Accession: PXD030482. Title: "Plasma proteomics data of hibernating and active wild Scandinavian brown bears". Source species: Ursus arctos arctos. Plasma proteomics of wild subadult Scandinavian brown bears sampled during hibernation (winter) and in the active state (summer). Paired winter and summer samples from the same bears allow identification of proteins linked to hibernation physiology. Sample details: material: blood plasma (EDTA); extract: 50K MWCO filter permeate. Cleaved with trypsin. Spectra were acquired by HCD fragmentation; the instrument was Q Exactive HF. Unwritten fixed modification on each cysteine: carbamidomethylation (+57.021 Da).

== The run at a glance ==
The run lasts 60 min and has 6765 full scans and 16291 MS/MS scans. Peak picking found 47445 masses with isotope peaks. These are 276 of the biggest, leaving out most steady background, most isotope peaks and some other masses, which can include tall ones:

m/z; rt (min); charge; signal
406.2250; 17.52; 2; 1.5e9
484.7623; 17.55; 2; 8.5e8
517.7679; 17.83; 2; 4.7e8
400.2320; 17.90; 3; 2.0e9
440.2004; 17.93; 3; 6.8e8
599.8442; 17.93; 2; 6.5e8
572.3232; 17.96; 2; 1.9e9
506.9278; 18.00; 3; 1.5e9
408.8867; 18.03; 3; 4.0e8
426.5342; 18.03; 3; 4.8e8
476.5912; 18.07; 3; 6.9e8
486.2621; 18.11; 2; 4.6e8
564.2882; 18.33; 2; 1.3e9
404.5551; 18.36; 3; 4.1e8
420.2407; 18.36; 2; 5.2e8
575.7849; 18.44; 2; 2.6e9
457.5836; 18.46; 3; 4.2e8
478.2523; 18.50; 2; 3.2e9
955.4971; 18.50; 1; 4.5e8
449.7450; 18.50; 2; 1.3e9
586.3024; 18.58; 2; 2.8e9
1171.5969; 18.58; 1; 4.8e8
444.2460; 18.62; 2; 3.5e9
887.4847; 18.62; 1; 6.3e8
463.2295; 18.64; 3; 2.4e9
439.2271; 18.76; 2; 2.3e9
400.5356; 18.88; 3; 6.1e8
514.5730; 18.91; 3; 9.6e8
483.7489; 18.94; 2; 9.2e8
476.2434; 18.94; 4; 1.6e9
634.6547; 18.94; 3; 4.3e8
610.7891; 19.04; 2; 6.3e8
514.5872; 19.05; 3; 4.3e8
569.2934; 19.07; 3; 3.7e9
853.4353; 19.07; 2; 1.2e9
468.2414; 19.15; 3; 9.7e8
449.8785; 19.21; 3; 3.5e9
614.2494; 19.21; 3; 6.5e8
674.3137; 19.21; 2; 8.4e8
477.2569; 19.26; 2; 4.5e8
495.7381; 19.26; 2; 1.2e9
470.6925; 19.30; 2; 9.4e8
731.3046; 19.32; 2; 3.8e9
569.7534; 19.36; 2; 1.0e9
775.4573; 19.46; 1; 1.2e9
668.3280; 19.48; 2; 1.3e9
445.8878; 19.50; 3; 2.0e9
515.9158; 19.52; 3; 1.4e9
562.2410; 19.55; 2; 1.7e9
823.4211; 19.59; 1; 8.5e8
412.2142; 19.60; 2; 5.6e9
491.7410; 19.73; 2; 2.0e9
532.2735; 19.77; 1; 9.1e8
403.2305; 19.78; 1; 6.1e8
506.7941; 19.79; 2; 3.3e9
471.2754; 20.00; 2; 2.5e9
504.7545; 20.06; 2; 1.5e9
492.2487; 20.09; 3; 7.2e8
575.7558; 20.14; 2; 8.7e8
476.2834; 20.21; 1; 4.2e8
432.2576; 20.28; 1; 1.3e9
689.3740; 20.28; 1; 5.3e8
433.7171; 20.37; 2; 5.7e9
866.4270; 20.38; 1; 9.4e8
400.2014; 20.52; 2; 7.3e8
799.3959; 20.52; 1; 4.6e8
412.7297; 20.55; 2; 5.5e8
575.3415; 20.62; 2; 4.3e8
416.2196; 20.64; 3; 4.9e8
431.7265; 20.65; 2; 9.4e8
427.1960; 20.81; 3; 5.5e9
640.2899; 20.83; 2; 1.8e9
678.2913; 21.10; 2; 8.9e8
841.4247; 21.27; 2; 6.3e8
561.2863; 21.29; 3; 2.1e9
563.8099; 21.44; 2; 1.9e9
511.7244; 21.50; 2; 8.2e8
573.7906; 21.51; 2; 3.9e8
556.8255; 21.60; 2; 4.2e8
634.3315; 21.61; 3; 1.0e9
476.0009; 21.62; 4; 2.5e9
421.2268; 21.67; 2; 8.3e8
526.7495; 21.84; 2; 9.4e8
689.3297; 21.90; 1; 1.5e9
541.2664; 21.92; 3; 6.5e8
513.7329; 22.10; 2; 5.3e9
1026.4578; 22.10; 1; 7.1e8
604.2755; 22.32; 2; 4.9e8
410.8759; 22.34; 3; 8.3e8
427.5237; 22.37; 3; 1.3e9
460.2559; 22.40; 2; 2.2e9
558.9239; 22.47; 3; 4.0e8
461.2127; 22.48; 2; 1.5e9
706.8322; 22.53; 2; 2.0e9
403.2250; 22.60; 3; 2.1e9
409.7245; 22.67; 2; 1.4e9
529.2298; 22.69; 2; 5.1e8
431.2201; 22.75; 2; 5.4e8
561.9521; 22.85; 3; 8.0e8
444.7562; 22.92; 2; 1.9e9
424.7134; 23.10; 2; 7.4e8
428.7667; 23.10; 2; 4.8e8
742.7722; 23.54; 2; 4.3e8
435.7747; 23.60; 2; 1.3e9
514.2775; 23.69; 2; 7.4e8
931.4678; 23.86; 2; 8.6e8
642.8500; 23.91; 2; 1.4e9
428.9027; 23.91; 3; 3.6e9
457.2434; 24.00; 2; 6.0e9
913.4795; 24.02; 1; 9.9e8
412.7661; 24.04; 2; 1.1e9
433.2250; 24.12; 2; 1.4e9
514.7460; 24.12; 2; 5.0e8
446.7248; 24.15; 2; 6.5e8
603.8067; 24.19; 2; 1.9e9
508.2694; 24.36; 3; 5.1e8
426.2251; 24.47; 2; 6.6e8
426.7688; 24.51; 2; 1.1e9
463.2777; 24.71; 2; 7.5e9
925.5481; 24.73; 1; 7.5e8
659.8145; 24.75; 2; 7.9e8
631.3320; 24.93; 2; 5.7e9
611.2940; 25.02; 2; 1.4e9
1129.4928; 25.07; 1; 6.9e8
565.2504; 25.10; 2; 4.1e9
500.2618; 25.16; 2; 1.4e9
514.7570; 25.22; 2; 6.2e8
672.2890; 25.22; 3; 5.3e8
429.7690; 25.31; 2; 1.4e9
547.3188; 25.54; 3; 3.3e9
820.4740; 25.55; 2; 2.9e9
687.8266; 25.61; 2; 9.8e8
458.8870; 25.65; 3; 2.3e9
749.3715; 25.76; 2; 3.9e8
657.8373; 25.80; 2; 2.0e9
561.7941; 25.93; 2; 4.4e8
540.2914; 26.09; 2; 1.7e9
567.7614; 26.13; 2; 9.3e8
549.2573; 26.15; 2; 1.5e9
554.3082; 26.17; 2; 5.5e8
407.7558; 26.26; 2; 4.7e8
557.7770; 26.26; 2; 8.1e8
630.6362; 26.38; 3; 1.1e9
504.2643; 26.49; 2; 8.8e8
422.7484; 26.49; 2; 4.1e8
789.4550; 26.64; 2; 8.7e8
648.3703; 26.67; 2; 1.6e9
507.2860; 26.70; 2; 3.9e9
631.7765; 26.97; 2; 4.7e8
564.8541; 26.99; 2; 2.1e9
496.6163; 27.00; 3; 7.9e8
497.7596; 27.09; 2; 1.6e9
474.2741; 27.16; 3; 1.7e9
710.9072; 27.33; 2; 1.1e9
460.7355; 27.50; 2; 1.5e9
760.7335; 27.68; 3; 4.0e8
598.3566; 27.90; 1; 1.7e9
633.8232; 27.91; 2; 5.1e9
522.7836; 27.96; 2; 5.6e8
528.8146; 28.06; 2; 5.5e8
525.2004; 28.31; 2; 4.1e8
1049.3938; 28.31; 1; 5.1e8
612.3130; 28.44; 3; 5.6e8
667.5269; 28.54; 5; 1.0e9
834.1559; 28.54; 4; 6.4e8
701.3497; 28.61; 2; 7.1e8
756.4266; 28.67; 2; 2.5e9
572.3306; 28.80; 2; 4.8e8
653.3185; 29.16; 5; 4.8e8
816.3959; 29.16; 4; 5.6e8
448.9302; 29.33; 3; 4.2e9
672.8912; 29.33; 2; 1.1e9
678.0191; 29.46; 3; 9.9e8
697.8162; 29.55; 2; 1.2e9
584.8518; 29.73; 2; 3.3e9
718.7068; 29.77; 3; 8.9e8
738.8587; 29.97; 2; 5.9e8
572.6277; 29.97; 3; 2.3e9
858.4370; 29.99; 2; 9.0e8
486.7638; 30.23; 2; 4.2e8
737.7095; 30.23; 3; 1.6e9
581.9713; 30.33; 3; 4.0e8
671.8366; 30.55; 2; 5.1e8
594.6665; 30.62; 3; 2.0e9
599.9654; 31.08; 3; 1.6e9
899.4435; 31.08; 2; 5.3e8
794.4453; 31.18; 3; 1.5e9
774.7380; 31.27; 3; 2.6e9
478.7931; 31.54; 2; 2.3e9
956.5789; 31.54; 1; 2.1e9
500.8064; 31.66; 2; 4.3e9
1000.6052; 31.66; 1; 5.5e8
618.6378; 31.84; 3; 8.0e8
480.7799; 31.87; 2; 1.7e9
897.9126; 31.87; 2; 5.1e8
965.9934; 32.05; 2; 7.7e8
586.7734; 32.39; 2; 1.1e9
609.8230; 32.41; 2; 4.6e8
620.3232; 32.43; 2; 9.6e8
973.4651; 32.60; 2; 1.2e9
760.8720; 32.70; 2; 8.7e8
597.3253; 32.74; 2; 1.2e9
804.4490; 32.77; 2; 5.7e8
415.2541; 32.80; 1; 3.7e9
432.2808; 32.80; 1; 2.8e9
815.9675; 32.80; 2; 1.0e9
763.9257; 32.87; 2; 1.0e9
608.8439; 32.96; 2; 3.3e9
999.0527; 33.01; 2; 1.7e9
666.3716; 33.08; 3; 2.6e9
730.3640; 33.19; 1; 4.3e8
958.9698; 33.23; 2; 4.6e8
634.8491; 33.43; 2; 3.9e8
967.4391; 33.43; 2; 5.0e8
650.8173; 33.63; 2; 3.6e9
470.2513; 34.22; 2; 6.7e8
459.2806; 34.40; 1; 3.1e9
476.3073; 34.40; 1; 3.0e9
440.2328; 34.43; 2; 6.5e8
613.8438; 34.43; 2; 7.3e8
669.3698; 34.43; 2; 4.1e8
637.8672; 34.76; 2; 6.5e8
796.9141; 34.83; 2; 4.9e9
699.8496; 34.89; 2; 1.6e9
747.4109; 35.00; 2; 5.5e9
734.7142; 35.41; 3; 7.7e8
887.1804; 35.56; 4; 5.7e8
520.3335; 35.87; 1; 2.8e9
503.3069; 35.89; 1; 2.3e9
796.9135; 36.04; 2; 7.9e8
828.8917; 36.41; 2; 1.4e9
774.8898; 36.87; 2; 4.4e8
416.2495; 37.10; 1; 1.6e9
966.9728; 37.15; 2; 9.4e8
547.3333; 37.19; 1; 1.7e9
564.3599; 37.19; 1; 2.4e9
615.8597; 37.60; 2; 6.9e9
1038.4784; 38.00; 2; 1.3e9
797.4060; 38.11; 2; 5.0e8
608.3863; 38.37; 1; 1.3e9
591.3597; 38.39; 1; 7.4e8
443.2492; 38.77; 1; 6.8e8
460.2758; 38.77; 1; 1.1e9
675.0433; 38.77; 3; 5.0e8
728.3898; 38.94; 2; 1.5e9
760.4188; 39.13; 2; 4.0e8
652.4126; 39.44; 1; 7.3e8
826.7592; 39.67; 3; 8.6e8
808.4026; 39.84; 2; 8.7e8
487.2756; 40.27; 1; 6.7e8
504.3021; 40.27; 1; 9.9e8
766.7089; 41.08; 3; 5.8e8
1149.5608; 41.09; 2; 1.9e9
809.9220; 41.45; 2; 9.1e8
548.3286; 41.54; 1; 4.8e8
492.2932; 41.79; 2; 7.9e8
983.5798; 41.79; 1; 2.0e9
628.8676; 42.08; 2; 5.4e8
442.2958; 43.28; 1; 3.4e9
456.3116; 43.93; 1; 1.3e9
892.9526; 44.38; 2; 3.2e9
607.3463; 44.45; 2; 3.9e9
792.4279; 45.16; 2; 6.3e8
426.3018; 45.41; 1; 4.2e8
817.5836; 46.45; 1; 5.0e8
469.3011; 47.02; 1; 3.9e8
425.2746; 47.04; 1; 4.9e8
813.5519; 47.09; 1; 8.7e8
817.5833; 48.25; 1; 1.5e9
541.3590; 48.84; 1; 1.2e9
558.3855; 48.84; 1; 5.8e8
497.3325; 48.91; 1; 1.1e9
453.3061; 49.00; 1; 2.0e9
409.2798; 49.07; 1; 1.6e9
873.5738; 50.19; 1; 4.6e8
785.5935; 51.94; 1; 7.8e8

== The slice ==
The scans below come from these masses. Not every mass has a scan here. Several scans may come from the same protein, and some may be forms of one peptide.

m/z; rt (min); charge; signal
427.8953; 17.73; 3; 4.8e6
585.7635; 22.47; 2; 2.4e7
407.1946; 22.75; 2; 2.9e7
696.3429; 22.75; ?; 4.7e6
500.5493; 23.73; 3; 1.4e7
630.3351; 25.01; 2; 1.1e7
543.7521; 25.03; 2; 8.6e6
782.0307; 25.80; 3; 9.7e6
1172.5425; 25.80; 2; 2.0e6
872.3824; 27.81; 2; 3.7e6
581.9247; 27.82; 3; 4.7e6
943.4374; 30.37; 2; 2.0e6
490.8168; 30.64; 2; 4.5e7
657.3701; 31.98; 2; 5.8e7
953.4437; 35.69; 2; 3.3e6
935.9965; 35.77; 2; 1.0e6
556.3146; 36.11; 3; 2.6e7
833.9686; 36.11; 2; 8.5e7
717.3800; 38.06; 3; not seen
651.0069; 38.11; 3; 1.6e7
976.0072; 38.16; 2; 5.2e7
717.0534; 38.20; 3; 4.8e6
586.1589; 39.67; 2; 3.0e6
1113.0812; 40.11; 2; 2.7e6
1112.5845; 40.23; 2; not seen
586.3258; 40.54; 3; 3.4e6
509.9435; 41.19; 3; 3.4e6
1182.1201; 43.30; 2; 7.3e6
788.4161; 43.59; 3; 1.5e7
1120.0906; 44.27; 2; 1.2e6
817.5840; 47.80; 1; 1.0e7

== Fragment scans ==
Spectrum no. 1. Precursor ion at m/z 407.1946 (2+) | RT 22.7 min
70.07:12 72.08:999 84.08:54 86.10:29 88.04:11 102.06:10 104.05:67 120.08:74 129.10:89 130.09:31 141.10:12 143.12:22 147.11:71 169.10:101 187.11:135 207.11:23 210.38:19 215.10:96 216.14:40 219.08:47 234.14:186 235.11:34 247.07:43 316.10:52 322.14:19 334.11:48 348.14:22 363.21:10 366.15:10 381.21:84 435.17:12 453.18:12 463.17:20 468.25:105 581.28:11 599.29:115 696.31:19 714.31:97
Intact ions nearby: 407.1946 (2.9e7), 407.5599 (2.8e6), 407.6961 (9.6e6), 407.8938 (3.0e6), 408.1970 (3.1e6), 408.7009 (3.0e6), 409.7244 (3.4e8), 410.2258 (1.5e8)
Peaks accounted for: Imm-V = 72.08 | Imm-K-NH3 = 84.08 | Imm-D = 88.04 | Imm-M = 104.05 | Imm-F = 120.08 | y1-H2O = 129.10 | y1-NH3 = 130.09 | y1 = 147.11 | a2 = 187.11 | int(SF-CO) = 207.11 | b2 = 215.10 | y2-H2O = 216.14 | int(MS) = 219.08 | y2 = 234.14 | int(SF) = 235.11 | int(DM) = 247.07 | int(DMS-H2O) = 316.10 | int(SFS) = 322.14 | int(DMS) = 334.11 | int(MSF-H2O) = 348.14 | y3-H2O = 363.21 | int(MSF) = 366.15 | y3 = 381.21 | int(MSFS) = 453.18 | y4 = 468.25 | y5-H2O = 581.28 | y5 = 599.29 | y6-H2O = 696.31 | y6 = 714.31
Call: VDMSFSK (firm, 99%)

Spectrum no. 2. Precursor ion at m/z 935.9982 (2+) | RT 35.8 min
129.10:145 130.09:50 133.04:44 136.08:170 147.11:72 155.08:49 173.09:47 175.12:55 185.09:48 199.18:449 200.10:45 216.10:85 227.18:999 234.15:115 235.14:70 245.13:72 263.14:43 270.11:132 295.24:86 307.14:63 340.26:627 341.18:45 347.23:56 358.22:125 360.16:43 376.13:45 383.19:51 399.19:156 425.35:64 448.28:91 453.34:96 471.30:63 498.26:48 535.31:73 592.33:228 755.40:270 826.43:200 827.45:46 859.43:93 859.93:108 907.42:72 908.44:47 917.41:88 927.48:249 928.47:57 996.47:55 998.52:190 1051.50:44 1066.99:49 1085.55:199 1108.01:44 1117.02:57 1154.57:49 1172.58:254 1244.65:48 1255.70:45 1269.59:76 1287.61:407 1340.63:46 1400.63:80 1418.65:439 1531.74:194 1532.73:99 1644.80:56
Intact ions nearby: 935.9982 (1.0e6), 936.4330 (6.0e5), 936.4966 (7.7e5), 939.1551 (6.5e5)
Peaks accounted for: y1-H2O = 129.10 | y1-NH3 = 130.09 | Imm-Y = 136.08 | y1 = 147.11 | int(AT-H2O) = 155.08 | int(AT) = 173.09 | a2 = 199.18 | b2 = 227.18 | y2 = 234.15 | int(LM) = 245.13 | b3 = 340.26 | y3 = 347.23 | int(LLM) = 358.22 | int(LMD) = 360.16 | a4 = 425.35 | y4 = 448.28 | b4 = 453.34 | int(LLLM) = 471.30 | y5 = 535.31 | y6 = 592.33 | y7 = 755.40 | y8 = 826.43 | y9 = 927.48 | y10 = 998.52 | y11 = 1085.55 | y12-H2O = 1154.57 | y12 = 1172.58 | y13-H2O = 1269.59 | y13 = 1287.61 | y14-H2O = 1400.63 | y14 = 1418.65 | y15 = 1531.74 | y16 = 1644.80
Call: LLLLMDSSATAYGSTISK (firm, 99%)

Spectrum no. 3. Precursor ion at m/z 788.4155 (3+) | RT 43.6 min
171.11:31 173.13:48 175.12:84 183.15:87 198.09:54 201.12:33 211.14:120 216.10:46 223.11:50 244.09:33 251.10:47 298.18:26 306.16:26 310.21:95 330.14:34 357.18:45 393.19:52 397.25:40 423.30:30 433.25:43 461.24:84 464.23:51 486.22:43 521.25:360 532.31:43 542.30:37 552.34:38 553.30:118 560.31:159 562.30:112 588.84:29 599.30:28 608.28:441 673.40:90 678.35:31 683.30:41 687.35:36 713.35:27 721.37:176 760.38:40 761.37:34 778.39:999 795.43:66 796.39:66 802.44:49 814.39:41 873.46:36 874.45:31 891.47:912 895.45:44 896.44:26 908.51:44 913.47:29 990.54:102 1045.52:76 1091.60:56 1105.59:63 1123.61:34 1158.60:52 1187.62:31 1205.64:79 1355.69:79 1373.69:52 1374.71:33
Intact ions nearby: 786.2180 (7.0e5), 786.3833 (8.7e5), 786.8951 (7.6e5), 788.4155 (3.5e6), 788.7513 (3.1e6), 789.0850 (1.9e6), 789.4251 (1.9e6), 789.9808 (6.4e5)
Peaks accounted for: int(LG) = 171.11 | int(TV-CO) = 173.13 | y1 = 175.12 | int(PL-CO) = 183.15 | int(NT-H2O) = 198.09 | int(TV) = 201.12 | int(PL) = 211.14 | int(NT) = 216.10 | a2 = 223.11 | int(EN) = 244.09 | b2 = 251.10 | int(SPL) = 298.18 | y2 = 306.16 | int(PLV) = 310.21 | b3-H2O = 330.14 | int(LEN) = 357.18 | y3 = 393.19 | int(SPLV) = 397.25 | int(PLVL) = 423.30 | a4 = 433.25 | b4 = 461.24 | y4 = 464.23 | int(LENE) = 486.22 | y5 = 521.25 | a5 = 532.31 | b5-H2O = 542.30 | int(PLVLE) = 552.34 | b5 = 560.31 | y6 = 608.28 | b6 = 673.40 | y7 = 721.37 | y8-H2O = 760.38 | y8-NH3 = 761.37 | y8 = 778.39 | b7 = 802.44 | y9-H2O = 873.46 | y9-NH3 = 874.45 | y9 = 891.47 | y10 = 990.54 | b9 = 1045.52 | y11 = 1091.60 | b10 = 1158.60 | y12-H2O = 1187.62 | y12 = 1205.64 | b12-H2O = 1355.69 | b12 = 1373.69
Call: YSPLVLENELNTVLGLSGASMR (firm, 99%)

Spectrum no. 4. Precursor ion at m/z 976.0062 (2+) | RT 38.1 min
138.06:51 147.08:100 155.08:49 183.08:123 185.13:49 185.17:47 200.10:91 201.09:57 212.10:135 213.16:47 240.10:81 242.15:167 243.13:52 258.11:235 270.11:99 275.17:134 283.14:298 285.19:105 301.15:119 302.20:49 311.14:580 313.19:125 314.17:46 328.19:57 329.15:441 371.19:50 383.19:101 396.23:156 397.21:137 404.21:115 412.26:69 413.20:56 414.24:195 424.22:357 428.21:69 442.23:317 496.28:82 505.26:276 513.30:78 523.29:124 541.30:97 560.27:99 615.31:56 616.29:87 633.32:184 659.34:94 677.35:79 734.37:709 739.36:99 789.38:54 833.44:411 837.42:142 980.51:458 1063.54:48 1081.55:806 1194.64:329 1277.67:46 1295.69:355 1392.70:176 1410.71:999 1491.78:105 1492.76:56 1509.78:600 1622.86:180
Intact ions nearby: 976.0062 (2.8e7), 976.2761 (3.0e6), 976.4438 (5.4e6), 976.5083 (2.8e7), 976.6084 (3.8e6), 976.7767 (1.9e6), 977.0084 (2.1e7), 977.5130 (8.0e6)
Peaks accounted for: b2-H2O = 183.08 | int(AL) = 185.13 | int(LV-CO) = 185.17 | int(AGA) = 200.10 | b2 = 201.09 | int(LV) = 213.16 | b3-H2O = 240.10 | int(GAL) = 242.15 | b3 = 258.11 | y3 = 275.17 | a4 = 301.15 | b4-H2O = 311.14 | int(AGAL) = 313.19 | int(LVD) = 328.19 | b4 = 329.15 | y4 = 404.21 | a5 = 414.24 | b5-H2O = 424.22 | b5 = 442.23 | y5 = 505.26 | a6 = 513.30 | b6-H2O = 523.29 | b6 = 541.30 | y6-H2O = 615.31 | y6-NH3 = 616.29 | y6 = 633.32 | y7 = 734.37 | b8-H2O = 739.36 | y8 = 833.44 | y9 = 980.51 | y10-H2O = 1063.54 | y10 = 1081.55 | y11 = 1194.64 | y12-H2O = 1277.67 | y12 = 1295.69 | y13-H2O = 1392.70 | y13 = 1410.71 | y14-H2O = 1491.78 | y14-NH3 = 1492.76 | y14 = 1509.78 | y15 = 1622.86
Call: EAGALVDTLTFVTQTEGAK (firm, 99%)

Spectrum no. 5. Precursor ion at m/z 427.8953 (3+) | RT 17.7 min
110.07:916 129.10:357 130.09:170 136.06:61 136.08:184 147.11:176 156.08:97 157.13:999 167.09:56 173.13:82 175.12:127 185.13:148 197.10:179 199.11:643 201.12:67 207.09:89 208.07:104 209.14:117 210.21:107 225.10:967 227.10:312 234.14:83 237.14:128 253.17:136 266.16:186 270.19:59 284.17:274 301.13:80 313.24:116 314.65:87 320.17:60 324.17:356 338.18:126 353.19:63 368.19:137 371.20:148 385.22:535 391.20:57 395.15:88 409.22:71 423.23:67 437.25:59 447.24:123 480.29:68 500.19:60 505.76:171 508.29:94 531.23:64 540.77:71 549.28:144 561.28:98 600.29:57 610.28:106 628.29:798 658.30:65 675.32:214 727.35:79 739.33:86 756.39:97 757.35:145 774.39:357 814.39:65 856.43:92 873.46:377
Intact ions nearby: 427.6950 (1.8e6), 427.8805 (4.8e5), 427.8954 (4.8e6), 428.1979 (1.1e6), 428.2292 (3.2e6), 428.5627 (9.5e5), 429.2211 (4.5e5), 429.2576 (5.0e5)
Peaks accounted for: Imm-H = 110.07 | y1-H2O = 129.10 | y1-NH3 = 130.09 | Imm-Y = 136.08 | y1 = 147.11 | a2 = 157.13 | int(LS-CO) = 173.13 | b2 = 185.13 | int(SH-CO) = 197.10 | int(LS) = 201.12 | int(SH-H2O) = 207.09 | int(HV-CO) = 209.14 | int(SH) = 225.10 | int(HV) = 237.14 | y2-H2O = 266.16 | y2 = 284.17 | int(YH) = 301.13 | int(LSH-H2O) = 320.17 | int(SHV) = 324.17 | int(LSH) = 338.18 | b4 = 409.22 | int(SHVV) = 423.23 | int(LSHV) = 437.25 | y3 = 447.24 | a5 = 480.29 | y8++ = 505.76 | b5 = 508.29 | y9-NH3++ = 540.77 | y9++ = 549.28 | y4 = 561.28 | y5-NH3 = 658.30 | y5 = 675.32 | y6 = 774.39 | y7-NH3 = 856.43 | y7 = 873.46
Call: ALSHVVNNYHK (firm, 99%)

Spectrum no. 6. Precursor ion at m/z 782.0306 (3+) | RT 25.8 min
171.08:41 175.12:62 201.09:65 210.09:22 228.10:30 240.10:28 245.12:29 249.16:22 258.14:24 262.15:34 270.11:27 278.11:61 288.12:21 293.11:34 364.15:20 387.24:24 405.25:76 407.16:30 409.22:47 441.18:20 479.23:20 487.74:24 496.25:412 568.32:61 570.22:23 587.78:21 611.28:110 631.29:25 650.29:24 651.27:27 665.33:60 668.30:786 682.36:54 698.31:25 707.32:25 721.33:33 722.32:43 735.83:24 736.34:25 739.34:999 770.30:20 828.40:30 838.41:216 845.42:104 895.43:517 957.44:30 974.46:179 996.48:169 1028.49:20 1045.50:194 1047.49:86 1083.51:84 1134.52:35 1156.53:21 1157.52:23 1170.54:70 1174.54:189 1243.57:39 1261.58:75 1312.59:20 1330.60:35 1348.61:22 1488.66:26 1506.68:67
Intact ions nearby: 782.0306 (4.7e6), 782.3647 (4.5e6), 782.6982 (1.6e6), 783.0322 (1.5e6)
Peaks accounted for: y1 = 175.12 | int(EA) = 201.09 | y2-NH3 = 245.12 | int(TGV) = 258.14 | y2 = 262.15 | int(AES-H2O) = 270.11 | int(YN) = 278.11 | int(AES) = 288.12 | int(YE) = 293.11 | int(YEA) = 364.15 | b3-H2O = 387.24 | b3 = 405.25 | int(NYE) = 407.16 | y3 = 409.22 | int(YNY) = 441.18 | y4-NH3 = 479.23 | b7++ = 487.74 | y4 = 496.25 | b4 = 568.32 | b9++ = 587.78 | y5 = 611.28 | b10++ = 631.29 | y13++ = 650.29 | y6-NH3 = 651.27 | b5-NH3 = 665.33 | y6 = 668.30 | b5 = 682.36 | y7-H2O = 721.33 | y7 = 739.34 | b6-NH3 = 828.40 | y8 = 838.41 | b6 = 845.42 | y9 = 895.43 | b7-NH3 = 957.44 | b7 = 974.46 | y10 = 996.48 | b8 = 1045.50 | y11 = 1083.51 | b9-H2O = 1156.53 | b9-NH3 = 1157.52 | y12 = 1170.54 | b9 = 1174.54 | b10-H2O = 1243.57 | b10 = 1261.58 | b11-H2O = 1330.60 | b11 = 1348.61 | b13-H2O = 1488.66 | b13 = 1506.68
Call: KYIYNYEAESSTGVAGDSFSR (firm, 99%)

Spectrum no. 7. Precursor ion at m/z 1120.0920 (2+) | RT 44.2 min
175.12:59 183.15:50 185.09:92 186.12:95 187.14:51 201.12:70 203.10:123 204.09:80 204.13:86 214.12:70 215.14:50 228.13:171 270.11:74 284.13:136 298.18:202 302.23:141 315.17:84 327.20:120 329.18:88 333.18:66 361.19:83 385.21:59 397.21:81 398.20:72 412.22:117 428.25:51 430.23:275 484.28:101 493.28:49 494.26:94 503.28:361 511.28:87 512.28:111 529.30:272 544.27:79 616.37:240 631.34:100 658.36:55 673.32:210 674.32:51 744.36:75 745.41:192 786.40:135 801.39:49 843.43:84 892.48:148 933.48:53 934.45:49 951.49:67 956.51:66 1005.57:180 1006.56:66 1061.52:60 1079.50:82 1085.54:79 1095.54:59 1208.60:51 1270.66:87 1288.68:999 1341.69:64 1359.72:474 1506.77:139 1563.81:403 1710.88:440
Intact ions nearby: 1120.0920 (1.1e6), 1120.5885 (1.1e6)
Peaks accounted for: b2-H2O = 185.09 | y2-H2O = 186.12 | int(TL-CO) = 187.14 | b2 = 203.10 | y2 = 204.13 | int(NV) = 214.12 | int(TL) = 215.14 | int(LN) = 228.13 | int(PAD) = 284.13 | b3-H2O = 298.18 | y3-H2O = 315.17 | int(LNV) = 327.20 | int(TLN) = 329.18 | y3 = 333.18 | int(NVF) = 361.19 | int(PADL) = 397.21 | b4-H2O = 412.22 | y4-H2O = 428.25 | b4 = 430.23 | y5 = 503.28 | b5-H2O = 511.28 | b5-NH3 = 512.28 | b5 = 529.30 | int(PADLF) = 544.27 | y6 = 616.37 | b6-H2O = 658.36 | int(PADLFE) = 673.32 | y7 = 745.41 | y8 = 892.48 | b9-H2O = 933.48 | b9 = 951.49 | y9 = 1005.57 | y12-H2O = 1270.66 | y12 = 1288.68 | y13-H2O = 1341.69 | y13 = 1359.72 | y14 = 1506.77 | y15 = 1563.81 | y16 = 1710.88
Call: TTLNVFGFAPADLFEIGLEGK (firm, 99%)

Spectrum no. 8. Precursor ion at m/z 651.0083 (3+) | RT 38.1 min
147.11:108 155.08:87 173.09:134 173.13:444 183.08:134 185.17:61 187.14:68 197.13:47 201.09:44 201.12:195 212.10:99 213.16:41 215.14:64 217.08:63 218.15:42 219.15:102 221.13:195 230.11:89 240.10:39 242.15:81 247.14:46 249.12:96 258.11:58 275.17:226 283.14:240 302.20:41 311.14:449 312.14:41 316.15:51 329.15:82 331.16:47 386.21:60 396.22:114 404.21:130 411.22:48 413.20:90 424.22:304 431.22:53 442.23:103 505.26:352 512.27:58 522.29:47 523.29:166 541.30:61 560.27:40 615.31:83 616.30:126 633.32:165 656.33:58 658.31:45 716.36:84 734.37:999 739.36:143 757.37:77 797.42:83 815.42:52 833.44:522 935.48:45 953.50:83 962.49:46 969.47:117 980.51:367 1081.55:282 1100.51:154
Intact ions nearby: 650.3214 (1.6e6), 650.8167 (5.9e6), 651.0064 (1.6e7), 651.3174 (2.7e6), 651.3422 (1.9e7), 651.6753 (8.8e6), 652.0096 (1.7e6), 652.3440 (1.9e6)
Same neutral mass as scan 4, in a different charge state and at about the same time. Shared peaks include that scan's y3, y4, y5, y6, y7, y8, y9 and y10.
Peaks accounted for: y1 = 147.11 | a2 = 173.09 | b2-H2O = 183.08 | int(LV-CO) = 185.17 | int(TL-CO) = 187.14 | int(TL-H2O) = 197.13 | b2 = 201.09 | y2-NH3 = 201.12 | int(LV) = 213.16 | int(TL) = 215.14 | int(DT) = 217.08 | y2 = 218.15 | int(FV-CO) = 219.15 | int(TF-CO) = 221.13 | a3 = 230.11 | b3-H2O = 240.10 | int(GAL) = 242.15 | int(FV) = 247.14 | int(TF) = 249.12 | b3 = 258.11 | y3 = 275.17 | b4-H2O = 311.14 | int(VDT) = 316.15 | b4 = 329.15 | int(TQT) = 331.16 | y4-H2O = 386.21 | y4 = 404.21 | b5-H2O = 424.22 | b5 = 442.23 | y5 = 505.26 | b6-H2O = 523.29 | b6 = 541.30 | y6-H2O = 615.31 | y6-NH3 = 616.30 | y6 = 633.32 | b7 = 656.33 | y7-H2O = 716.36 | y7 = 734.37 | b8-H2O = 739.36 | b8 = 757.37 | y8 = 833.44 | b10-H2O = 953.50 | y9-H2O = 962.49 | y9 = 980.51 | y10 = 1081.55
Call: EAGALVDTLTFVTQTEGAK (firm, 99%)

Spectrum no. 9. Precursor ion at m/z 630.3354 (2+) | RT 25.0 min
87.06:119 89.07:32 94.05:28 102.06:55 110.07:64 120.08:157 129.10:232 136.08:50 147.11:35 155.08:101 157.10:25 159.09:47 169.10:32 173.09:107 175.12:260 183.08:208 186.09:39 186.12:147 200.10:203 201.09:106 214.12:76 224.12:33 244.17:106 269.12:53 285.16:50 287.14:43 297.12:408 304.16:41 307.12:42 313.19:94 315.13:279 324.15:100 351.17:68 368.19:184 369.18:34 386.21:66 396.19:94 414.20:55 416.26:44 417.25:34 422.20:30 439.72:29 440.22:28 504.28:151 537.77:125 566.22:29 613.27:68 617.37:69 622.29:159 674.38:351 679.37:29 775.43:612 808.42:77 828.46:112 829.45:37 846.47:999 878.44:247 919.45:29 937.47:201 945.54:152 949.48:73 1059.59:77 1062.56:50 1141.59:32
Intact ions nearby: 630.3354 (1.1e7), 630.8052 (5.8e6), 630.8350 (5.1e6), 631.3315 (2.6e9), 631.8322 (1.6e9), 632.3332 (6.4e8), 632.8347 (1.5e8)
Peaks accounted for: Imm-N = 87.06 | a1 = 102.06 | a2 = 173.09 | y1 = 175.12 | b2-H2O = 183.08 | int(AN) = 186.09 | int(NV-CO) = 186.12 | b2 = 201.09 | int(NV) = 214.12 | int(ANV) = 285.16 | a3 = 287.14 | b3-H2O = 297.12 | y2 = 304.16 | b3 = 315.13 | a4 = 386.21 | b4-H2O = 396.19 | b4 = 414.20 | y3 = 417.25 | y4 = 504.28 | y5 = 617.37 | y6 = 674.38 | y7 = 775.43 | y8-H2O = 828.46 | y8 = 846.47 | y9 = 945.54 | y10 = 1059.59
Call: EANVATGISIER (firm, 99%)
Another precursor seems to contribute: AQLAPYSDQLR, charge 2, m/z 631.33; its peaks: b2 = 200.10 | b3 = 313.19 | y3 = 416.26 | y7 = 878.44 | y8 = 949.48 | y9 = 1062.56

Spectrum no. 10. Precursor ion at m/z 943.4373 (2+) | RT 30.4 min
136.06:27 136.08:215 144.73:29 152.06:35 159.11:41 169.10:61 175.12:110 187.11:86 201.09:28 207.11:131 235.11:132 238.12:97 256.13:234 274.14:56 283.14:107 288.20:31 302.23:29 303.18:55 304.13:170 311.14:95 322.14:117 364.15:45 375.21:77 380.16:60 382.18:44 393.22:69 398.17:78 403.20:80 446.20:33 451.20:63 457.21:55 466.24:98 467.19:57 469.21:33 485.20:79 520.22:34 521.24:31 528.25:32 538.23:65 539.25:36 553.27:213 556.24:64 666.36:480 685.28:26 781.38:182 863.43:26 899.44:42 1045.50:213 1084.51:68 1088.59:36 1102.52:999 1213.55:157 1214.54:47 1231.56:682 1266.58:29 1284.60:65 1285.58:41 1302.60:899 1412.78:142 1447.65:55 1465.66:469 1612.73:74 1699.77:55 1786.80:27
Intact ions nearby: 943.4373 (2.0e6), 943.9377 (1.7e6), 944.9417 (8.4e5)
Peaks accounted for: Imm-Y = 136.08 | a2 = 159.11 | b2-H2O = 169.10 | y1 = 175.12 | b2 = 187.11 | int(AE) = 201.09 | int(SF-CO) = 207.11 | int(SF) = 235.11 | b3-H2O = 256.13 | b3 = 274.14 | int(FY-CO) = 283.14 | y2 = 303.18 | int(SSF-H2O) = 304.13 | int(FY) = 311.14 | int(SSF) = 322.14 | int(YAE) = 364.15 | int(SFY-H2O) = 380.16 | int(FYA) = 382.18 | int(SFY) = 398.17 | b4-H2O = 403.20 | y3 = 466.24 | int(SFYA) = 469.21 | int(SSFY) = 485.20 | y4 = 553.27 | y5 = 666.36 | y6 = 781.38 | y8 = 1045.50 | y9-H2O = 1084.51 | y9 = 1102.52 | y10-H2O = 1213.55 | y10-NH3 = 1214.54 | y10 = 1231.56 | y11-H2O = 1284.60 | y11-NH3 = 1285.58 | y11 = 1302.60 | y12-H2O = 1447.65 | y12 = 1465.66 | y13 = 1612.73 | y14 = 1699.77 | y15 = 1786.80
Call: VSSFYAEGTYDLSYQR (firm, 99%)

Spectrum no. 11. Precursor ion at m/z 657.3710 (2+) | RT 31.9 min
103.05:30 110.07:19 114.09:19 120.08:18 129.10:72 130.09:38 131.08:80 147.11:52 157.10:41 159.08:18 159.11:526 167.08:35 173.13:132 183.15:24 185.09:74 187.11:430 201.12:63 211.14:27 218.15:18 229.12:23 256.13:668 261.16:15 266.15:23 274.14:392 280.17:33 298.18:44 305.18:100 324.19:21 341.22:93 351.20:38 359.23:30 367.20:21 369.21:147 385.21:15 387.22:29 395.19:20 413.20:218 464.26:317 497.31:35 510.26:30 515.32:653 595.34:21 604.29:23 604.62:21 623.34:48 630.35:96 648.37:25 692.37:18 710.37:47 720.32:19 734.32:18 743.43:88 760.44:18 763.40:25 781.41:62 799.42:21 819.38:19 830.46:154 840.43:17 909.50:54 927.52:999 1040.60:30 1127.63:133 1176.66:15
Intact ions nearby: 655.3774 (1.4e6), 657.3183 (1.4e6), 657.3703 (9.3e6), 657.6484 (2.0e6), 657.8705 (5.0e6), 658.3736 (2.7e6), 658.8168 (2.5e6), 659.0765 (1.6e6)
Peaks accounted for: y1-H2O = 129.10 | y1-NH3 = 130.09 | int(SA-CO) = 131.08 | y1 = 147.11 | int(PS-CO) = 157.10 | int(SA) = 159.08 | a2 = 159.11 | int(PS-H2O) = 167.08 | int(LP-CO) = 183.15 | int(PS) = 185.09 | b2 = 187.11 | y2-NH3 = 201.12 | int(LP) = 211.14 | y2 = 218.15 | int(LD) = 229.12 | b3-H2O = 256.13 | b3 = 274.14 | int(SLP-H2O) = 280.17 | int(SLP) = 298.18 | y3 = 305.18 | a4 = 359.23 | b4-H2O = 369.21 | int(SLPS) = 385.21 | b4 = 387.22 | int(PSLD) = 413.20 | y9++ = 464.26 | y5-H2O = 497.31 | int(PSLDP) = 510.26 | y5 = 515.32 | int(PSLDPI) = 623.34 | y6 = 630.35 | y7 = 743.43 | b8-H2O = 781.41 | b8 = 799.42 | y8 = 830.46 | y9-H2O = 909.50 | y9 = 927.52 | y10 = 1040.60 | y11 = 1127.63
Call: SVSLPSLDPISAK (firm, 99%)

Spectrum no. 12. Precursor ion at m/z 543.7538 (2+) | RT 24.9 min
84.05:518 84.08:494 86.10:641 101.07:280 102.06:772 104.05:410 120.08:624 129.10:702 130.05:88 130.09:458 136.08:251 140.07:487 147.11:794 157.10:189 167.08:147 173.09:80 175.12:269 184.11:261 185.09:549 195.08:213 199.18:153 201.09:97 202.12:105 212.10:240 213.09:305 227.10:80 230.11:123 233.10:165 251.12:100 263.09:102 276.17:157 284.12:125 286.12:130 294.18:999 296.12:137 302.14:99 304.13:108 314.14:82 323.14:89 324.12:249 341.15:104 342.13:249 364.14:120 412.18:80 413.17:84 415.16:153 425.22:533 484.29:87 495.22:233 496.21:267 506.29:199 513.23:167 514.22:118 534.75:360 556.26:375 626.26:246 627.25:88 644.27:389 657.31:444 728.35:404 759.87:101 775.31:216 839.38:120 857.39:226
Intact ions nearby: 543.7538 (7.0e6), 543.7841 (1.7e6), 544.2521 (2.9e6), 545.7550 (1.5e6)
Peaks accounted for: Imm-E-H2O = 84.05 | Imm-K-NH3 = 84.08 | a1 = 101.07 | Imm-E = 102.06 | Imm-M = 104.05 | Imm-F = 120.08 | y1-H2O = 129.10 | y1-NH3 = 130.09 | y1 = 147.11 | int(AT) = 173.09 | int(EA) = 201.09 | a2 = 202.12 | b2-H2O = 212.10 | b2-NH3 = 213.09 | b2 = 230.11 | int(TM) = 233.10 | int(MM) = 263.09 | y2-H2O = 276.17 | int(TEA-H2O) = 284.12 | int(ATM-H2O) = 286.12 | y2 = 294.18 | int(TEA) = 302.14 | int(ATM) = 304.13 | b3-H2O = 341.15 | b3-NH3 = 342.13 | int(TMM) = 364.14 | b4-H2O = 412.18 | b4-NH3 = 413.17 | y3 = 425.22 | b5-H2O = 513.23 | b5-NH3 = 514.22 | p-H2O++ = 534.75 | y4 = 556.26 | b6-H2O = 644.27 | y5 = 657.31 | y6 = 728.35 | b7-H2O = 775.31 | y7-H2O = 839.38 | y7 = 857.39
Call: QTEATMMFK (firm, 99%)

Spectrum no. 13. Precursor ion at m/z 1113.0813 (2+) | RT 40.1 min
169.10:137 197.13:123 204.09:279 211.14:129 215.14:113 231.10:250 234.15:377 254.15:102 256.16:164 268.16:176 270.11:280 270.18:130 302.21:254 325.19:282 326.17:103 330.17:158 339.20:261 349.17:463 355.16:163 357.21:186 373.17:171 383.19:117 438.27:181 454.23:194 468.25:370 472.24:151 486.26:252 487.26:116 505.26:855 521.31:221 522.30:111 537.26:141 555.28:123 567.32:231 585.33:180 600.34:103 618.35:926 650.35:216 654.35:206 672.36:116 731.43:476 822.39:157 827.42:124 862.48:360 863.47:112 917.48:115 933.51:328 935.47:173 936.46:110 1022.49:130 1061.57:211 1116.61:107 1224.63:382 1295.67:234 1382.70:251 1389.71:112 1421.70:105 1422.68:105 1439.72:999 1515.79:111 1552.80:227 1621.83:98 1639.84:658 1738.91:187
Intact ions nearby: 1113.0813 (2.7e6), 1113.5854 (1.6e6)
Peaks accounted for: int(LT-H2O) = 197.13 | int(LT) = 215.14 | int(TE) = 231.10 | y2 = 234.15 | b3 = 256.16 | int(LGV) = 270.18 | int(TEV) = 330.17 | b4-H2O = 339.20 | y3 = 349.17 | b4 = 357.21 | b5-H2O = 468.25 | b5 = 486.26 | y5-H2O = 487.26 | y5 = 505.26 | b6-H2O = 567.32 | b6 = 585.33 | y6-H2O = 600.34 | y6 = 618.35 | b7-H2O = 654.35 | b7 = 672.36 | y7 = 731.43 | y8 = 862.48 | y9 = 933.51 | y10 = 1061.57 | y11 = 1224.63 | y12 = 1295.67 | y13 = 1382.70 | y14-H2O = 1421.70 | y14-NH3 = 1422.68 | y14 = 1439.72 | y15 = 1552.80 | y16-H2O = 1621.83 | y16 = 1639.84 | y17 = 1738.91
Call: AALTEVSLGSAYQAMILGVDSK selected as M+1 (firm, 99%)

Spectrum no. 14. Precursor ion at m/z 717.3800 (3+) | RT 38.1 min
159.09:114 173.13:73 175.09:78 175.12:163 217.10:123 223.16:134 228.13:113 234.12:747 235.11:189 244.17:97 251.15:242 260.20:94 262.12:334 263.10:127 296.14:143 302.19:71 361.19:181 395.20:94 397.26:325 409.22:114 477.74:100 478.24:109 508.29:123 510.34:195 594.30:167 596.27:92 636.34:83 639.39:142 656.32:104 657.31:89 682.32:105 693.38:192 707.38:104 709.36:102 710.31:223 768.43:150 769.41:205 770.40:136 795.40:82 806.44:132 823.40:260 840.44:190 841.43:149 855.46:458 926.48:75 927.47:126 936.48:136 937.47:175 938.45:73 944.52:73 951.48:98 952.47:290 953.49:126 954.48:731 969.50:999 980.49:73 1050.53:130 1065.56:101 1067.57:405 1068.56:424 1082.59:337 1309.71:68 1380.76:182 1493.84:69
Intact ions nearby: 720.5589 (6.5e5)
Peaks accounted for: int(HI-CO) = 223.16 | int(NI) = 228.13 | a2 = 234.12 | int(HI) = 251.15 | y2 = 260.20 | b2 = 262.12 | int(ASH) = 296.14 | b3 = 361.19 | int(VASH) = 395.20 | y3 = 397.26 | int(ASHI) = 409.22 | b9++ = 477.74 | b9++ 13C = 478.24 | y4 = 510.34 | b6 = 656.32 | y6 = 768.43 | b7 = 769.41 | b8 = 840.44 | y7 = 855.46 | a9 = 926.48 | y17++ = 944.52 | y8-NH3 = 952.47 | b9 = 954.48 | y8 = 969.50 | b10-NH3 = 1050.53 | y9-NH3 = 1065.56 | b10 = 1067.57 | y9 = 1082.59 | y11 = 1309.71 | y12 = 1380.76 | y13 = 1493.84
Call: NFVASHIANILNSEELHIK selected as M+1 (good, 90%)

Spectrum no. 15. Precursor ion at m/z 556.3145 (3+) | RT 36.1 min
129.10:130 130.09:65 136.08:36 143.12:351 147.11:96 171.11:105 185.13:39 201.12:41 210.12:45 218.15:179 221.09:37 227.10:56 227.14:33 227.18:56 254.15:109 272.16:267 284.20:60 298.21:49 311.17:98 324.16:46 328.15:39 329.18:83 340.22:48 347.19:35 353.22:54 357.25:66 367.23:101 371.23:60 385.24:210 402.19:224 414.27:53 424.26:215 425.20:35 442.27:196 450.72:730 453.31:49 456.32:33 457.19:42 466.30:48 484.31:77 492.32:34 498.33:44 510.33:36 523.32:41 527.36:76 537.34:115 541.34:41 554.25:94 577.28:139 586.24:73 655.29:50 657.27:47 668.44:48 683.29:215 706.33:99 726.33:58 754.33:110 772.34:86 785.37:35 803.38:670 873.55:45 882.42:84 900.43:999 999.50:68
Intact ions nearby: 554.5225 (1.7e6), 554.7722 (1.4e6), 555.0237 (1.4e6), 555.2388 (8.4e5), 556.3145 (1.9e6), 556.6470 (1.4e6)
Peaks accounted for: y1-H2O = 129.10 | y1-NH3 = 130.09 | a2 = 143.12 | y1 = 147.11 | b2 = 171.11 | int(AL) = 185.13 | y2-NH3 = 201.12 | y2 = 218.15 | int(PE) = 227.10 | int(II) = 227.18 | int(ISA-H2O) = 254.15 | int(ISA) = 272.16 | b3 = 284.20 | int(ALL) = 298.21 | int(PPE) = 324.16 | int(PET) = 328.15 | y3-H2O = 329.18 | y3 = 347.19 | b4-H2O = 353.22 | b4 = 371.23 | int(IISA) = 385.24 | y7++ = 402.19 | a5 = 414.27 | b5-H2O = 424.26 | int(PPET) = 425.20 | b5 = 442.27 | y8++ = 450.72 | int(PETE) = 457.19 | b6-H2O = 537.34 | int(PPETE) = 554.25 | y5 = 577.28 | int(PETEE) = 586.24 | int(PETEEA) = 657.27 | b7 = 668.44 | int(PPETEE) = 683.29 | y6 = 706.33 | y7-H2O = 785.37 | y7 = 803.38 | y8-H2O = 882.42 | y8 = 900.43 | y9 = 999.50
Call: GIISALLVPPETEEAK (firm, 99%)

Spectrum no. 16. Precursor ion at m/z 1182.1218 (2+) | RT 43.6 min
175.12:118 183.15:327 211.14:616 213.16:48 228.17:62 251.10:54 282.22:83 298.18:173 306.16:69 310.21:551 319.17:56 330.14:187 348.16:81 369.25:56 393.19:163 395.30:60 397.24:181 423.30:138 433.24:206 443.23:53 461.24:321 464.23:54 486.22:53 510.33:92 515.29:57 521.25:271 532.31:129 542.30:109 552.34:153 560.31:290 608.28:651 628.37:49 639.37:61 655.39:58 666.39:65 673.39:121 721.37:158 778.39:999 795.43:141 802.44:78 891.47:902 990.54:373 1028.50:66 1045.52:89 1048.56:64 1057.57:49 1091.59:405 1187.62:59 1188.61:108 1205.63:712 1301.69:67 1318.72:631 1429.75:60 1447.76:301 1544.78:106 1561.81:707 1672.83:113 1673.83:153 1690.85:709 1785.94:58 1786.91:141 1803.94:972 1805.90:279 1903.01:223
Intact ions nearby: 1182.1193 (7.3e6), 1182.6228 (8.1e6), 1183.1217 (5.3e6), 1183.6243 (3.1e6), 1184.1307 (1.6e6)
The same neutral mass as scan 3, at another charge and at about the same time. The peaks in common include that scan's y5, y6, y7, y8, y9, y10, y11 and y12.
Peaks accounted for: y1 = 175.12 | int(PL-CO) = 183.15 | int(PL) = 211.14 | int(LV) = 213.16 | b2 = 251.10 | int(SPL) = 298.18 | y2 = 306.16 | int(PLV) = 310.21 | b3-H2O = 330.14 | b3 = 348.16 | y3 = 393.19 | int(SPLV) = 397.24 | int(PLVL) = 423.30 | a4 = 433.24 | b4-H2O = 443.23 | b4 = 461.24 | y4 = 464.23 | int(LENE) = 486.22 | y5 = 521.25 | a5 = 532.31 | b5-H2O = 542.30 | int(PLVLE) = 552.34 | b5 = 560.31 | y6 = 608.28 | b6-H2O = 655.39 | int(PLVLEN) = 666.39 | b6 = 673.39 | y7 = 721.37 | y8 = 778.39 | b7 = 802.44 | y9 = 891.47 | y10 = 990.54 | b9-NH3 = 1028.50 | b9 = 1045.52 | y20-NH3++ = 1048.56 | y11 = 1091.59 | y12-H2O = 1187.62 | y12-NH3 = 1188.61 | y12 = 1205.63 | y13-NH3 = 1301.69 | y13 = 1318.72 | y14-H2O = 1429.75 | y14 = 1447.76 | y15-NH3 = 1544.78 | y15 = 1561.81 | y16-H2O = 1672.83 | y16-NH3 = 1673.83 | y16 = 1690.85 | y17-NH3 = 1786.91 | y17 = 1803.94 | y18 = 1903.01
Call: YSPLVLENELNTVLGLSGASMR (firm, 99%)

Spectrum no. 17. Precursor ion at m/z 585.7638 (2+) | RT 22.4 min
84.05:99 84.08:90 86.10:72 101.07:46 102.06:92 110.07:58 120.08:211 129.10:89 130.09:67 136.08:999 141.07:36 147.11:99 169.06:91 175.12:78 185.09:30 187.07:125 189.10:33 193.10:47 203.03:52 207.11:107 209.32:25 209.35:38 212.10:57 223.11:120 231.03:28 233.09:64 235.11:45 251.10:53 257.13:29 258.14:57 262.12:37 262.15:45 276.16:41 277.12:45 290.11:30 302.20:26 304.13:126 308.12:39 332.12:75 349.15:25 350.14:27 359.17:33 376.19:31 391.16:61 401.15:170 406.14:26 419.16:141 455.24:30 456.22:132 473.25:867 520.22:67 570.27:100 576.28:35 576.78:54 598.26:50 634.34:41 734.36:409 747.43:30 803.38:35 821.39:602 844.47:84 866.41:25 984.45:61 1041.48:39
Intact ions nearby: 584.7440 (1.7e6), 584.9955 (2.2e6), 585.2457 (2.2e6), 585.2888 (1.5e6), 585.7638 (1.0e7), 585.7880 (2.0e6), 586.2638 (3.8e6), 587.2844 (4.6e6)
Peaks accounted for: Imm-E-H2O = 84.05 | a1 = 102.06 | Imm-F = 120.08 | Imm-Y = 136.08 | b2-H2O = 169.06 | y1 = 175.12 | b2 = 187.07 | int(SF-CO) = 207.11 | int(NP) = 212.10 | int(YS-CO) = 223.11 | int(YS-H2O) = 233.09 | int(SF) = 235.11 | int(YS) = 251.10 | int(FN) = 262.12 | y2 = 262.15 | int(GYS-H2O) = 290.11 | int(GYS) = 308.12 | b3-H2O = 332.12 | int(SFN) = 349.15 | b3 = 350.14 | y3-NH3 = 359.17 | y3 = 376.19 | b4-H2O = 419.16 | y4-H2O = 455.24 | y4-NH3 = 456.22 | y4 = 473.25 | y5-NH3 = 570.27 | y6 = 734.36 | y7-H2O = 803.38 | y7 = 821.39 | y8 = 984.45 | y9 = 1041.48
Call: EGYSFNPNSR (firm, 99%)

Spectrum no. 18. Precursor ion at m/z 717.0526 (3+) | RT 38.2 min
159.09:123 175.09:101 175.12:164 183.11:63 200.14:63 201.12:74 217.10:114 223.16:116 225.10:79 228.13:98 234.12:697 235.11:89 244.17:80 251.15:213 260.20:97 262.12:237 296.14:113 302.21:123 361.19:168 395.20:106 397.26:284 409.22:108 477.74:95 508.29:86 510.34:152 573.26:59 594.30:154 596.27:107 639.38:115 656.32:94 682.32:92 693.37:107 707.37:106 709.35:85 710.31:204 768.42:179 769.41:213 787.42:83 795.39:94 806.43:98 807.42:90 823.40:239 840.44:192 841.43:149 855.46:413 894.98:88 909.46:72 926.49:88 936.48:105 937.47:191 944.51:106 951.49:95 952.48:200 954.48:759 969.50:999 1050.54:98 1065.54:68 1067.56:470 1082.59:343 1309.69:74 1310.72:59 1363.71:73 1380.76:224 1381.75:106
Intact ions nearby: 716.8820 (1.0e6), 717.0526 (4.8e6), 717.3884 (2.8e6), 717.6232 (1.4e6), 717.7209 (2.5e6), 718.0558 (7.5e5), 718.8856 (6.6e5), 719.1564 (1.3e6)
Peaks accounted for: int(NI-CO) = 200.14 | int(HI-CO) = 223.16 | int(SH) = 225.10 | int(NI) = 228.13 | a2 = 234.12 | int(HI) = 251.15 | y2 = 260.20 | b2 = 262.12 | int(ASH) = 296.14 | b3 = 361.19 | int(VASH) = 395.20 | y3 = 397.26 | int(ASHI) = 409.22 | b9++ = 477.74 | y4 = 510.34 | y5 = 639.38 | b6 = 656.32 | y6 = 768.42 | b7 = 769.41 | b8-NH3 = 823.40 | b8 = 840.44 | y7 = 855.46 | y16++ = 894.98 | a9 = 926.49 | b9-H2O = 936.48 | b9-NH3 = 937.47 | y17++ = 944.51 | y8-H2O = 951.49 | y8-NH3 = 952.48 | b9 = 954.48 | y8 = 969.50 | b10-NH3 = 1050.54 | y9-NH3 = 1065.54 | b10 = 1067.56 | y9 = 1082.59 | y11 = 1309.69 | b13-H2O = 1363.71 | y12 = 1380.76 | b13 = 1381.75
Call: NFVASHIANILNSEELHIK (firm, 99%)

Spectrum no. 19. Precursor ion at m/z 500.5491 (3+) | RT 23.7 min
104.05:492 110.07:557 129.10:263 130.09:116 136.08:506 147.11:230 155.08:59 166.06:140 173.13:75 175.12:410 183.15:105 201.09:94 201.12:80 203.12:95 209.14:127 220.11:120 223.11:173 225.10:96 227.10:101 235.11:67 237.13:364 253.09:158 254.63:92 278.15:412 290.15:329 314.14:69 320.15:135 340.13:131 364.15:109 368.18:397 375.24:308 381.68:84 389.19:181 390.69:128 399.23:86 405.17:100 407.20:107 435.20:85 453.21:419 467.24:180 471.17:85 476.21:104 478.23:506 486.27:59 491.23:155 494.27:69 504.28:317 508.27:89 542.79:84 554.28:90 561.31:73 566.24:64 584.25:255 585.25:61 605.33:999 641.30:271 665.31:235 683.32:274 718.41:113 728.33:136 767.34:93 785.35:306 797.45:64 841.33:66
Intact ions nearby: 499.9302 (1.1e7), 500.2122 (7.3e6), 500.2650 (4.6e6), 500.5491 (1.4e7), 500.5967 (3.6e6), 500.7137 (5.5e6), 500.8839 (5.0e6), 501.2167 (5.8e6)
Peaks accounted for: Imm-M = 104.05 | Imm-H = 110.07 | y1-H2O = 129.10 | y1-NH3 = 130.09 | Imm-Y = 136.08 | y1 = 147.11 | a2 = 173.13 | int(AE) = 201.09 | b2 = 201.12 | int(SH) = 225.10 | int(YA) = 235.11 | int(HD) = 253.09 | y2 = 278.15 | int(SHD) = 340.13 | int(YAE) = 364.15 | y3-H2O = 389.19 | y3 = 407.20 | b4-H2O = 435.20 | b4 = 453.21 | int(SHDM) = 471.17 | y4 = 478.23 | b5-H2O = 566.24 | b5 = 584.25 | y5 = 641.30 | y6 = 728.33 | y7-H2O = 767.34 | y7 = 785.35 | b8-H2O = 841.33
Call: LSHDMMGSYAEMK (firm, 99%)
Another precursor seems to contribute: MVHVSEPLTETVR, charge 3, m/z 499.93; its peaks: y1 = 175.12 | b3 = 368.18 | y3 = 375.24 | b4 = 467.24 | y4 = 504.28 | b5 = 554.28 | y5 = 605.33 | b6 = 683.32 | y6 = 718.41

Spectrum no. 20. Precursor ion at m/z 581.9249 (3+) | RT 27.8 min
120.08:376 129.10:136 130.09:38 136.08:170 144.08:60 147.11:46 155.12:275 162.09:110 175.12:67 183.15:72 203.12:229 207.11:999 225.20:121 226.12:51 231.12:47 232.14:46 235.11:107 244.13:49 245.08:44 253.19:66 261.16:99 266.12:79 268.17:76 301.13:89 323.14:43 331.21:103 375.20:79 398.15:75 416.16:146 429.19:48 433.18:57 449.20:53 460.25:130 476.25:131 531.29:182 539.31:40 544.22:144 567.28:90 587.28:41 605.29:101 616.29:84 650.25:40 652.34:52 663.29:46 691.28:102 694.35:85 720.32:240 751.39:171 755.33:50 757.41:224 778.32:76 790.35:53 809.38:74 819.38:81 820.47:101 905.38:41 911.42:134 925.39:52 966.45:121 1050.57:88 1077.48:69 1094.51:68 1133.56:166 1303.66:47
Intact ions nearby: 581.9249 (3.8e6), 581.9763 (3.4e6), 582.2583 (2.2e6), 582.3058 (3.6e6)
Peaks accounted for: Imm-F = 120.08 | y1-H2O = 129.10 | y1-NH3 = 130.09 | Imm-Y = 136.08 | y1 = 147.11 | a2 = 207.11 | b2 = 235.11 | y2-NH3 = 244.13 | int(DE) = 245.08 | y2 = 261.16 | int(HQ) = 266.12 | int(YH) = 301.13 | y3 = 375.20 | int(DYH) = 416.16 | int(YHQ) = 429.19 | y4 = 476.25 | int(DYHQ) = 544.22 | y5-H2O = 587.28 | y5 = 605.29 | y10++ = 616.29 | b5 = 650.25 | y6 = 720.32 | y12++ = 755.33 | b6 = 778.32 | y7 = 819.38 | b7 = 925.39 | y8 = 966.45 | y9-NH3 = 1077.48 | y9 = 1094.51
Call: SFDYHQFVDETNNK (firm, 99%)

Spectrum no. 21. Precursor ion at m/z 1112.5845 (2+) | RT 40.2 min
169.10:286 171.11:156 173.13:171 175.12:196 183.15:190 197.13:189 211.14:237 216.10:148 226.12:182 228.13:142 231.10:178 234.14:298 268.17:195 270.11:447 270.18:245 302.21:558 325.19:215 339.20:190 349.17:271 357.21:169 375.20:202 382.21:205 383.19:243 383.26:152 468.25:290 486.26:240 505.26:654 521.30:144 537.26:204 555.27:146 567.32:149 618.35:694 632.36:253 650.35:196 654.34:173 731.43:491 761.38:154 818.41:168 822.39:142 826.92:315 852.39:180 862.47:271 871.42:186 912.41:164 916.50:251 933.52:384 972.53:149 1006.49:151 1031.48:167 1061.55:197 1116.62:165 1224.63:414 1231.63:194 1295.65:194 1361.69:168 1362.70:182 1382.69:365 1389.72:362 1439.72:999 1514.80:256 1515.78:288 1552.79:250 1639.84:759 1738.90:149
Peaks accounted for: int(LG) = 171.11 | int(GSA) = 216.10 | int(TE) = 231.10 | y2 = 234.14 | int(LGV) = 270.18 | b4-H2O = 339.20 | y3 = 349.17 | b4 = 357.21 | int(ILGV) = 383.26 | b5-H2O = 468.25 | b5 = 486.26 | y5 = 505.26 | b6-H2O = 567.32 | y6 = 618.35 | b7-H2O = 654.34 | y7 = 731.43 | y8 = 862.47 | y9 = 933.52 | y10 = 1061.55 | y11 = 1224.63 | y12 = 1295.65 | b14 = 1362.70 | y13 = 1382.69 | y14 = 1439.72 | y15 = 1552.79 | y16 = 1639.84 | y17 = 1738.90
Call: AALTEVSLGSAYQAMILGVDSK (firm, 99%)

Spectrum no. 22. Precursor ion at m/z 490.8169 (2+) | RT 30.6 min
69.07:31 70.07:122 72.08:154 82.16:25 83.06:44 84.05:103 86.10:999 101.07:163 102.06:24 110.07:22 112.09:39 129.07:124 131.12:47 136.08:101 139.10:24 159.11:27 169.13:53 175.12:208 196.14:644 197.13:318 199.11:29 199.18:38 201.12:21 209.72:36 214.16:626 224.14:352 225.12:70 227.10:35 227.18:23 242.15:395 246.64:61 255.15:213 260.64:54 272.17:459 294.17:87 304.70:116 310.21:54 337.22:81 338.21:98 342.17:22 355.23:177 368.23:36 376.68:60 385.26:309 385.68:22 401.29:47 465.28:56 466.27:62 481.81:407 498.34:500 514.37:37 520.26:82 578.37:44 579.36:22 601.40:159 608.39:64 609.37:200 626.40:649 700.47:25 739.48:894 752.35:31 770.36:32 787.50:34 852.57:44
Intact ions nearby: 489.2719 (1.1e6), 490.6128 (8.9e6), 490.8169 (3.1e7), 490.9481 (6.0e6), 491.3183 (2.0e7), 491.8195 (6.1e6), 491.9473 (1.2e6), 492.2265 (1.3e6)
Peaks accounted for: Imm-P = 70.07 | Imm-Q-NH3 = 84.05 | Imm-L/I = 86.10 | a1 = 101.07 | Imm-R-NH3 = 112.09 | y1 = 175.12 | int(II-CO) = 199.18 | a2 = 214.16 | b2-H2O = 224.14 | b2-NH3 = 225.12 | int(II) = 227.18 | b2 = 242.15 | y2-NH3 = 255.15 | y2 = 272.17 | b3-H2O = 337.22 | b3-NH3 = 338.21 | b3 = 355.23 | y3-NH3 = 368.23 | y3 = 385.26 | b4-H2O = 465.28 | b4-NH3 = 466.27 | p-H2O++ = 481.81 | y4 = 498.34 | b5-H2O = 578.37 | b5-NH3 = 579.36 | y5-NH3 = 609.37 | y5 = 626.40 | y6 = 739.48 | y7 = 852.57
Call: QIIQLLPR (firm, 99%)
Another precursor seems to contribute: RHPEYSVSLLLR, charge 3, m/z 490.61; its peaks: b2 = 294.17 | y3 = 401.29 | y4 = 514.37 | b4 = 520.26 | y5 = 601.40 | y6 = 700.47 | b6 = 770.36

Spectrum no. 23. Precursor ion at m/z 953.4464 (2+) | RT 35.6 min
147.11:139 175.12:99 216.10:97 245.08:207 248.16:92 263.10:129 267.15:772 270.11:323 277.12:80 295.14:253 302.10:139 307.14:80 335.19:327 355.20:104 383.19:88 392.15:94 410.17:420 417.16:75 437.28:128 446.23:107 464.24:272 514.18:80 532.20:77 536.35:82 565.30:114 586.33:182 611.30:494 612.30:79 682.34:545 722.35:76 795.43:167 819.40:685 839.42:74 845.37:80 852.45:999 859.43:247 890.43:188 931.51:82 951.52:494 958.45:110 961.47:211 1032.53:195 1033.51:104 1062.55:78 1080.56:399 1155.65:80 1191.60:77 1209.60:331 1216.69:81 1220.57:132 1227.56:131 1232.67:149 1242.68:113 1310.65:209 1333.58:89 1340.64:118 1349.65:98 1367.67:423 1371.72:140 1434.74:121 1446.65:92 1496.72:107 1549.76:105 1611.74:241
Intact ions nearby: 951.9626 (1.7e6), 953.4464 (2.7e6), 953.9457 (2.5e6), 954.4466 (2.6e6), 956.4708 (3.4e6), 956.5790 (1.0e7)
Peaks accounted for: y1 = 147.11 | int(DE) = 245.08 | y2 = 248.16 | int(FD) = 263.10 | a2 = 267.15 | int(FE) = 277.12 | b2 = 295.14 | int(DEG) = 302.10 | y3 = 335.19 | int(FDE) = 392.15 | b3 = 410.17 | int(EGTE) = 417.16 | y4-H2O = 446.23 | y4 = 464.24 | y5 = 611.30 | y6 = 682.34 | y7 = 795.43 | y8 = 852.45 | y9 = 951.52 | y10-H2O = 1062.55 | y10 = 1080.56 | y11-H2O = 1191.60 | y11 = 1209.60 | y12 = 1310.65 | y13-H2O = 1349.65 | y13 = 1367.67 | y14 = 1496.72 | y15 = 1611.74
Call: FFDEGTEEVGLAFESTK (firm, 99%)

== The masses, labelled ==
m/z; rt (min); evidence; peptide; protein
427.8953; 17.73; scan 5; ALSHVVNNYHK; APOB
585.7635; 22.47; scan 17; EGYSFNPNSR; APOB
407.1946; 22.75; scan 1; VDMSFSK; APOB
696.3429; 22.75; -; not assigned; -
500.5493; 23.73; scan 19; LSHDMMGSYAEMK; APOB
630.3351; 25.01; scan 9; EANVATGISIER; APOB
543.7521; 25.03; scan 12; QTEATMMFK; APOB
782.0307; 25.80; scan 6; KYIYNYEAESSTGVAGDSFSR; APOB
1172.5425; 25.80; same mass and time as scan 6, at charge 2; KYIYNYEAESSTGVAGDSFSR; APOB
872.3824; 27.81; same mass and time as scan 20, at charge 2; SFDYHQFVDETNNK; a variant or close relative of APOB
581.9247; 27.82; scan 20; SFDYHQFVDETNNK; a variant or close relative of APOB
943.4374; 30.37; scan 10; VSSFYAEGTYDLSYQR; APOB
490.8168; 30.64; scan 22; QIIQLLPR; APOB
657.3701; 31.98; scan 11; SVSLPSLDPISAK; APOB
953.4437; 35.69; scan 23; FFDEGTEEVGLAFESTK; APOB
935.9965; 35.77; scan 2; LLLLMDSSATAYGSTISK; APOB
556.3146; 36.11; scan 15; GIISALLVPPETEEAK; APOB
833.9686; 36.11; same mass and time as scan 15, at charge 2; GIISALLVPPETEEAK; APOB
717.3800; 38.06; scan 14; NFVASHIANILNSEELHIK selected as M+1; APOB
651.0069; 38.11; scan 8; EAGALVDTLTFVTQTEGAK; APOB
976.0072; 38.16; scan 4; EAGALVDTLTFVTQTEGAK; APOB
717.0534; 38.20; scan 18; NFVASHIANILNSEELHIK; APOB
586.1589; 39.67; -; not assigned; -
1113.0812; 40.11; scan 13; AALTEVSLGSAYQAMILGVDSK selected as M+1; APOB
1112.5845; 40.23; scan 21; AALTEVSLGSAYQAMILGVDSK; APOB
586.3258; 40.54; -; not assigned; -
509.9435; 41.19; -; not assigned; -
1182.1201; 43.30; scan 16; YSPLVLENELNTVLGLSGASMR; APOB
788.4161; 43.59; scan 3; YSPLVLENELNTVLGLSGASMR; APOB
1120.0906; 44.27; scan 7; TTLNVFGFAPADLFEIGLEGK; APOB
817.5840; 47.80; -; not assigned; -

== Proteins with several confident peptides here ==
- Scans 1, 2, 3, 4, 5, 6, 7, 8, 9, 10, 11, 12, 13, 14, 15, 16, 17, 18, 19, 20, 21, 22 and 23: 19 peptides of Apolipoprotein B-100 (APOB, A0A8M1F8I6, Ursus maritimus) or of its close relatives.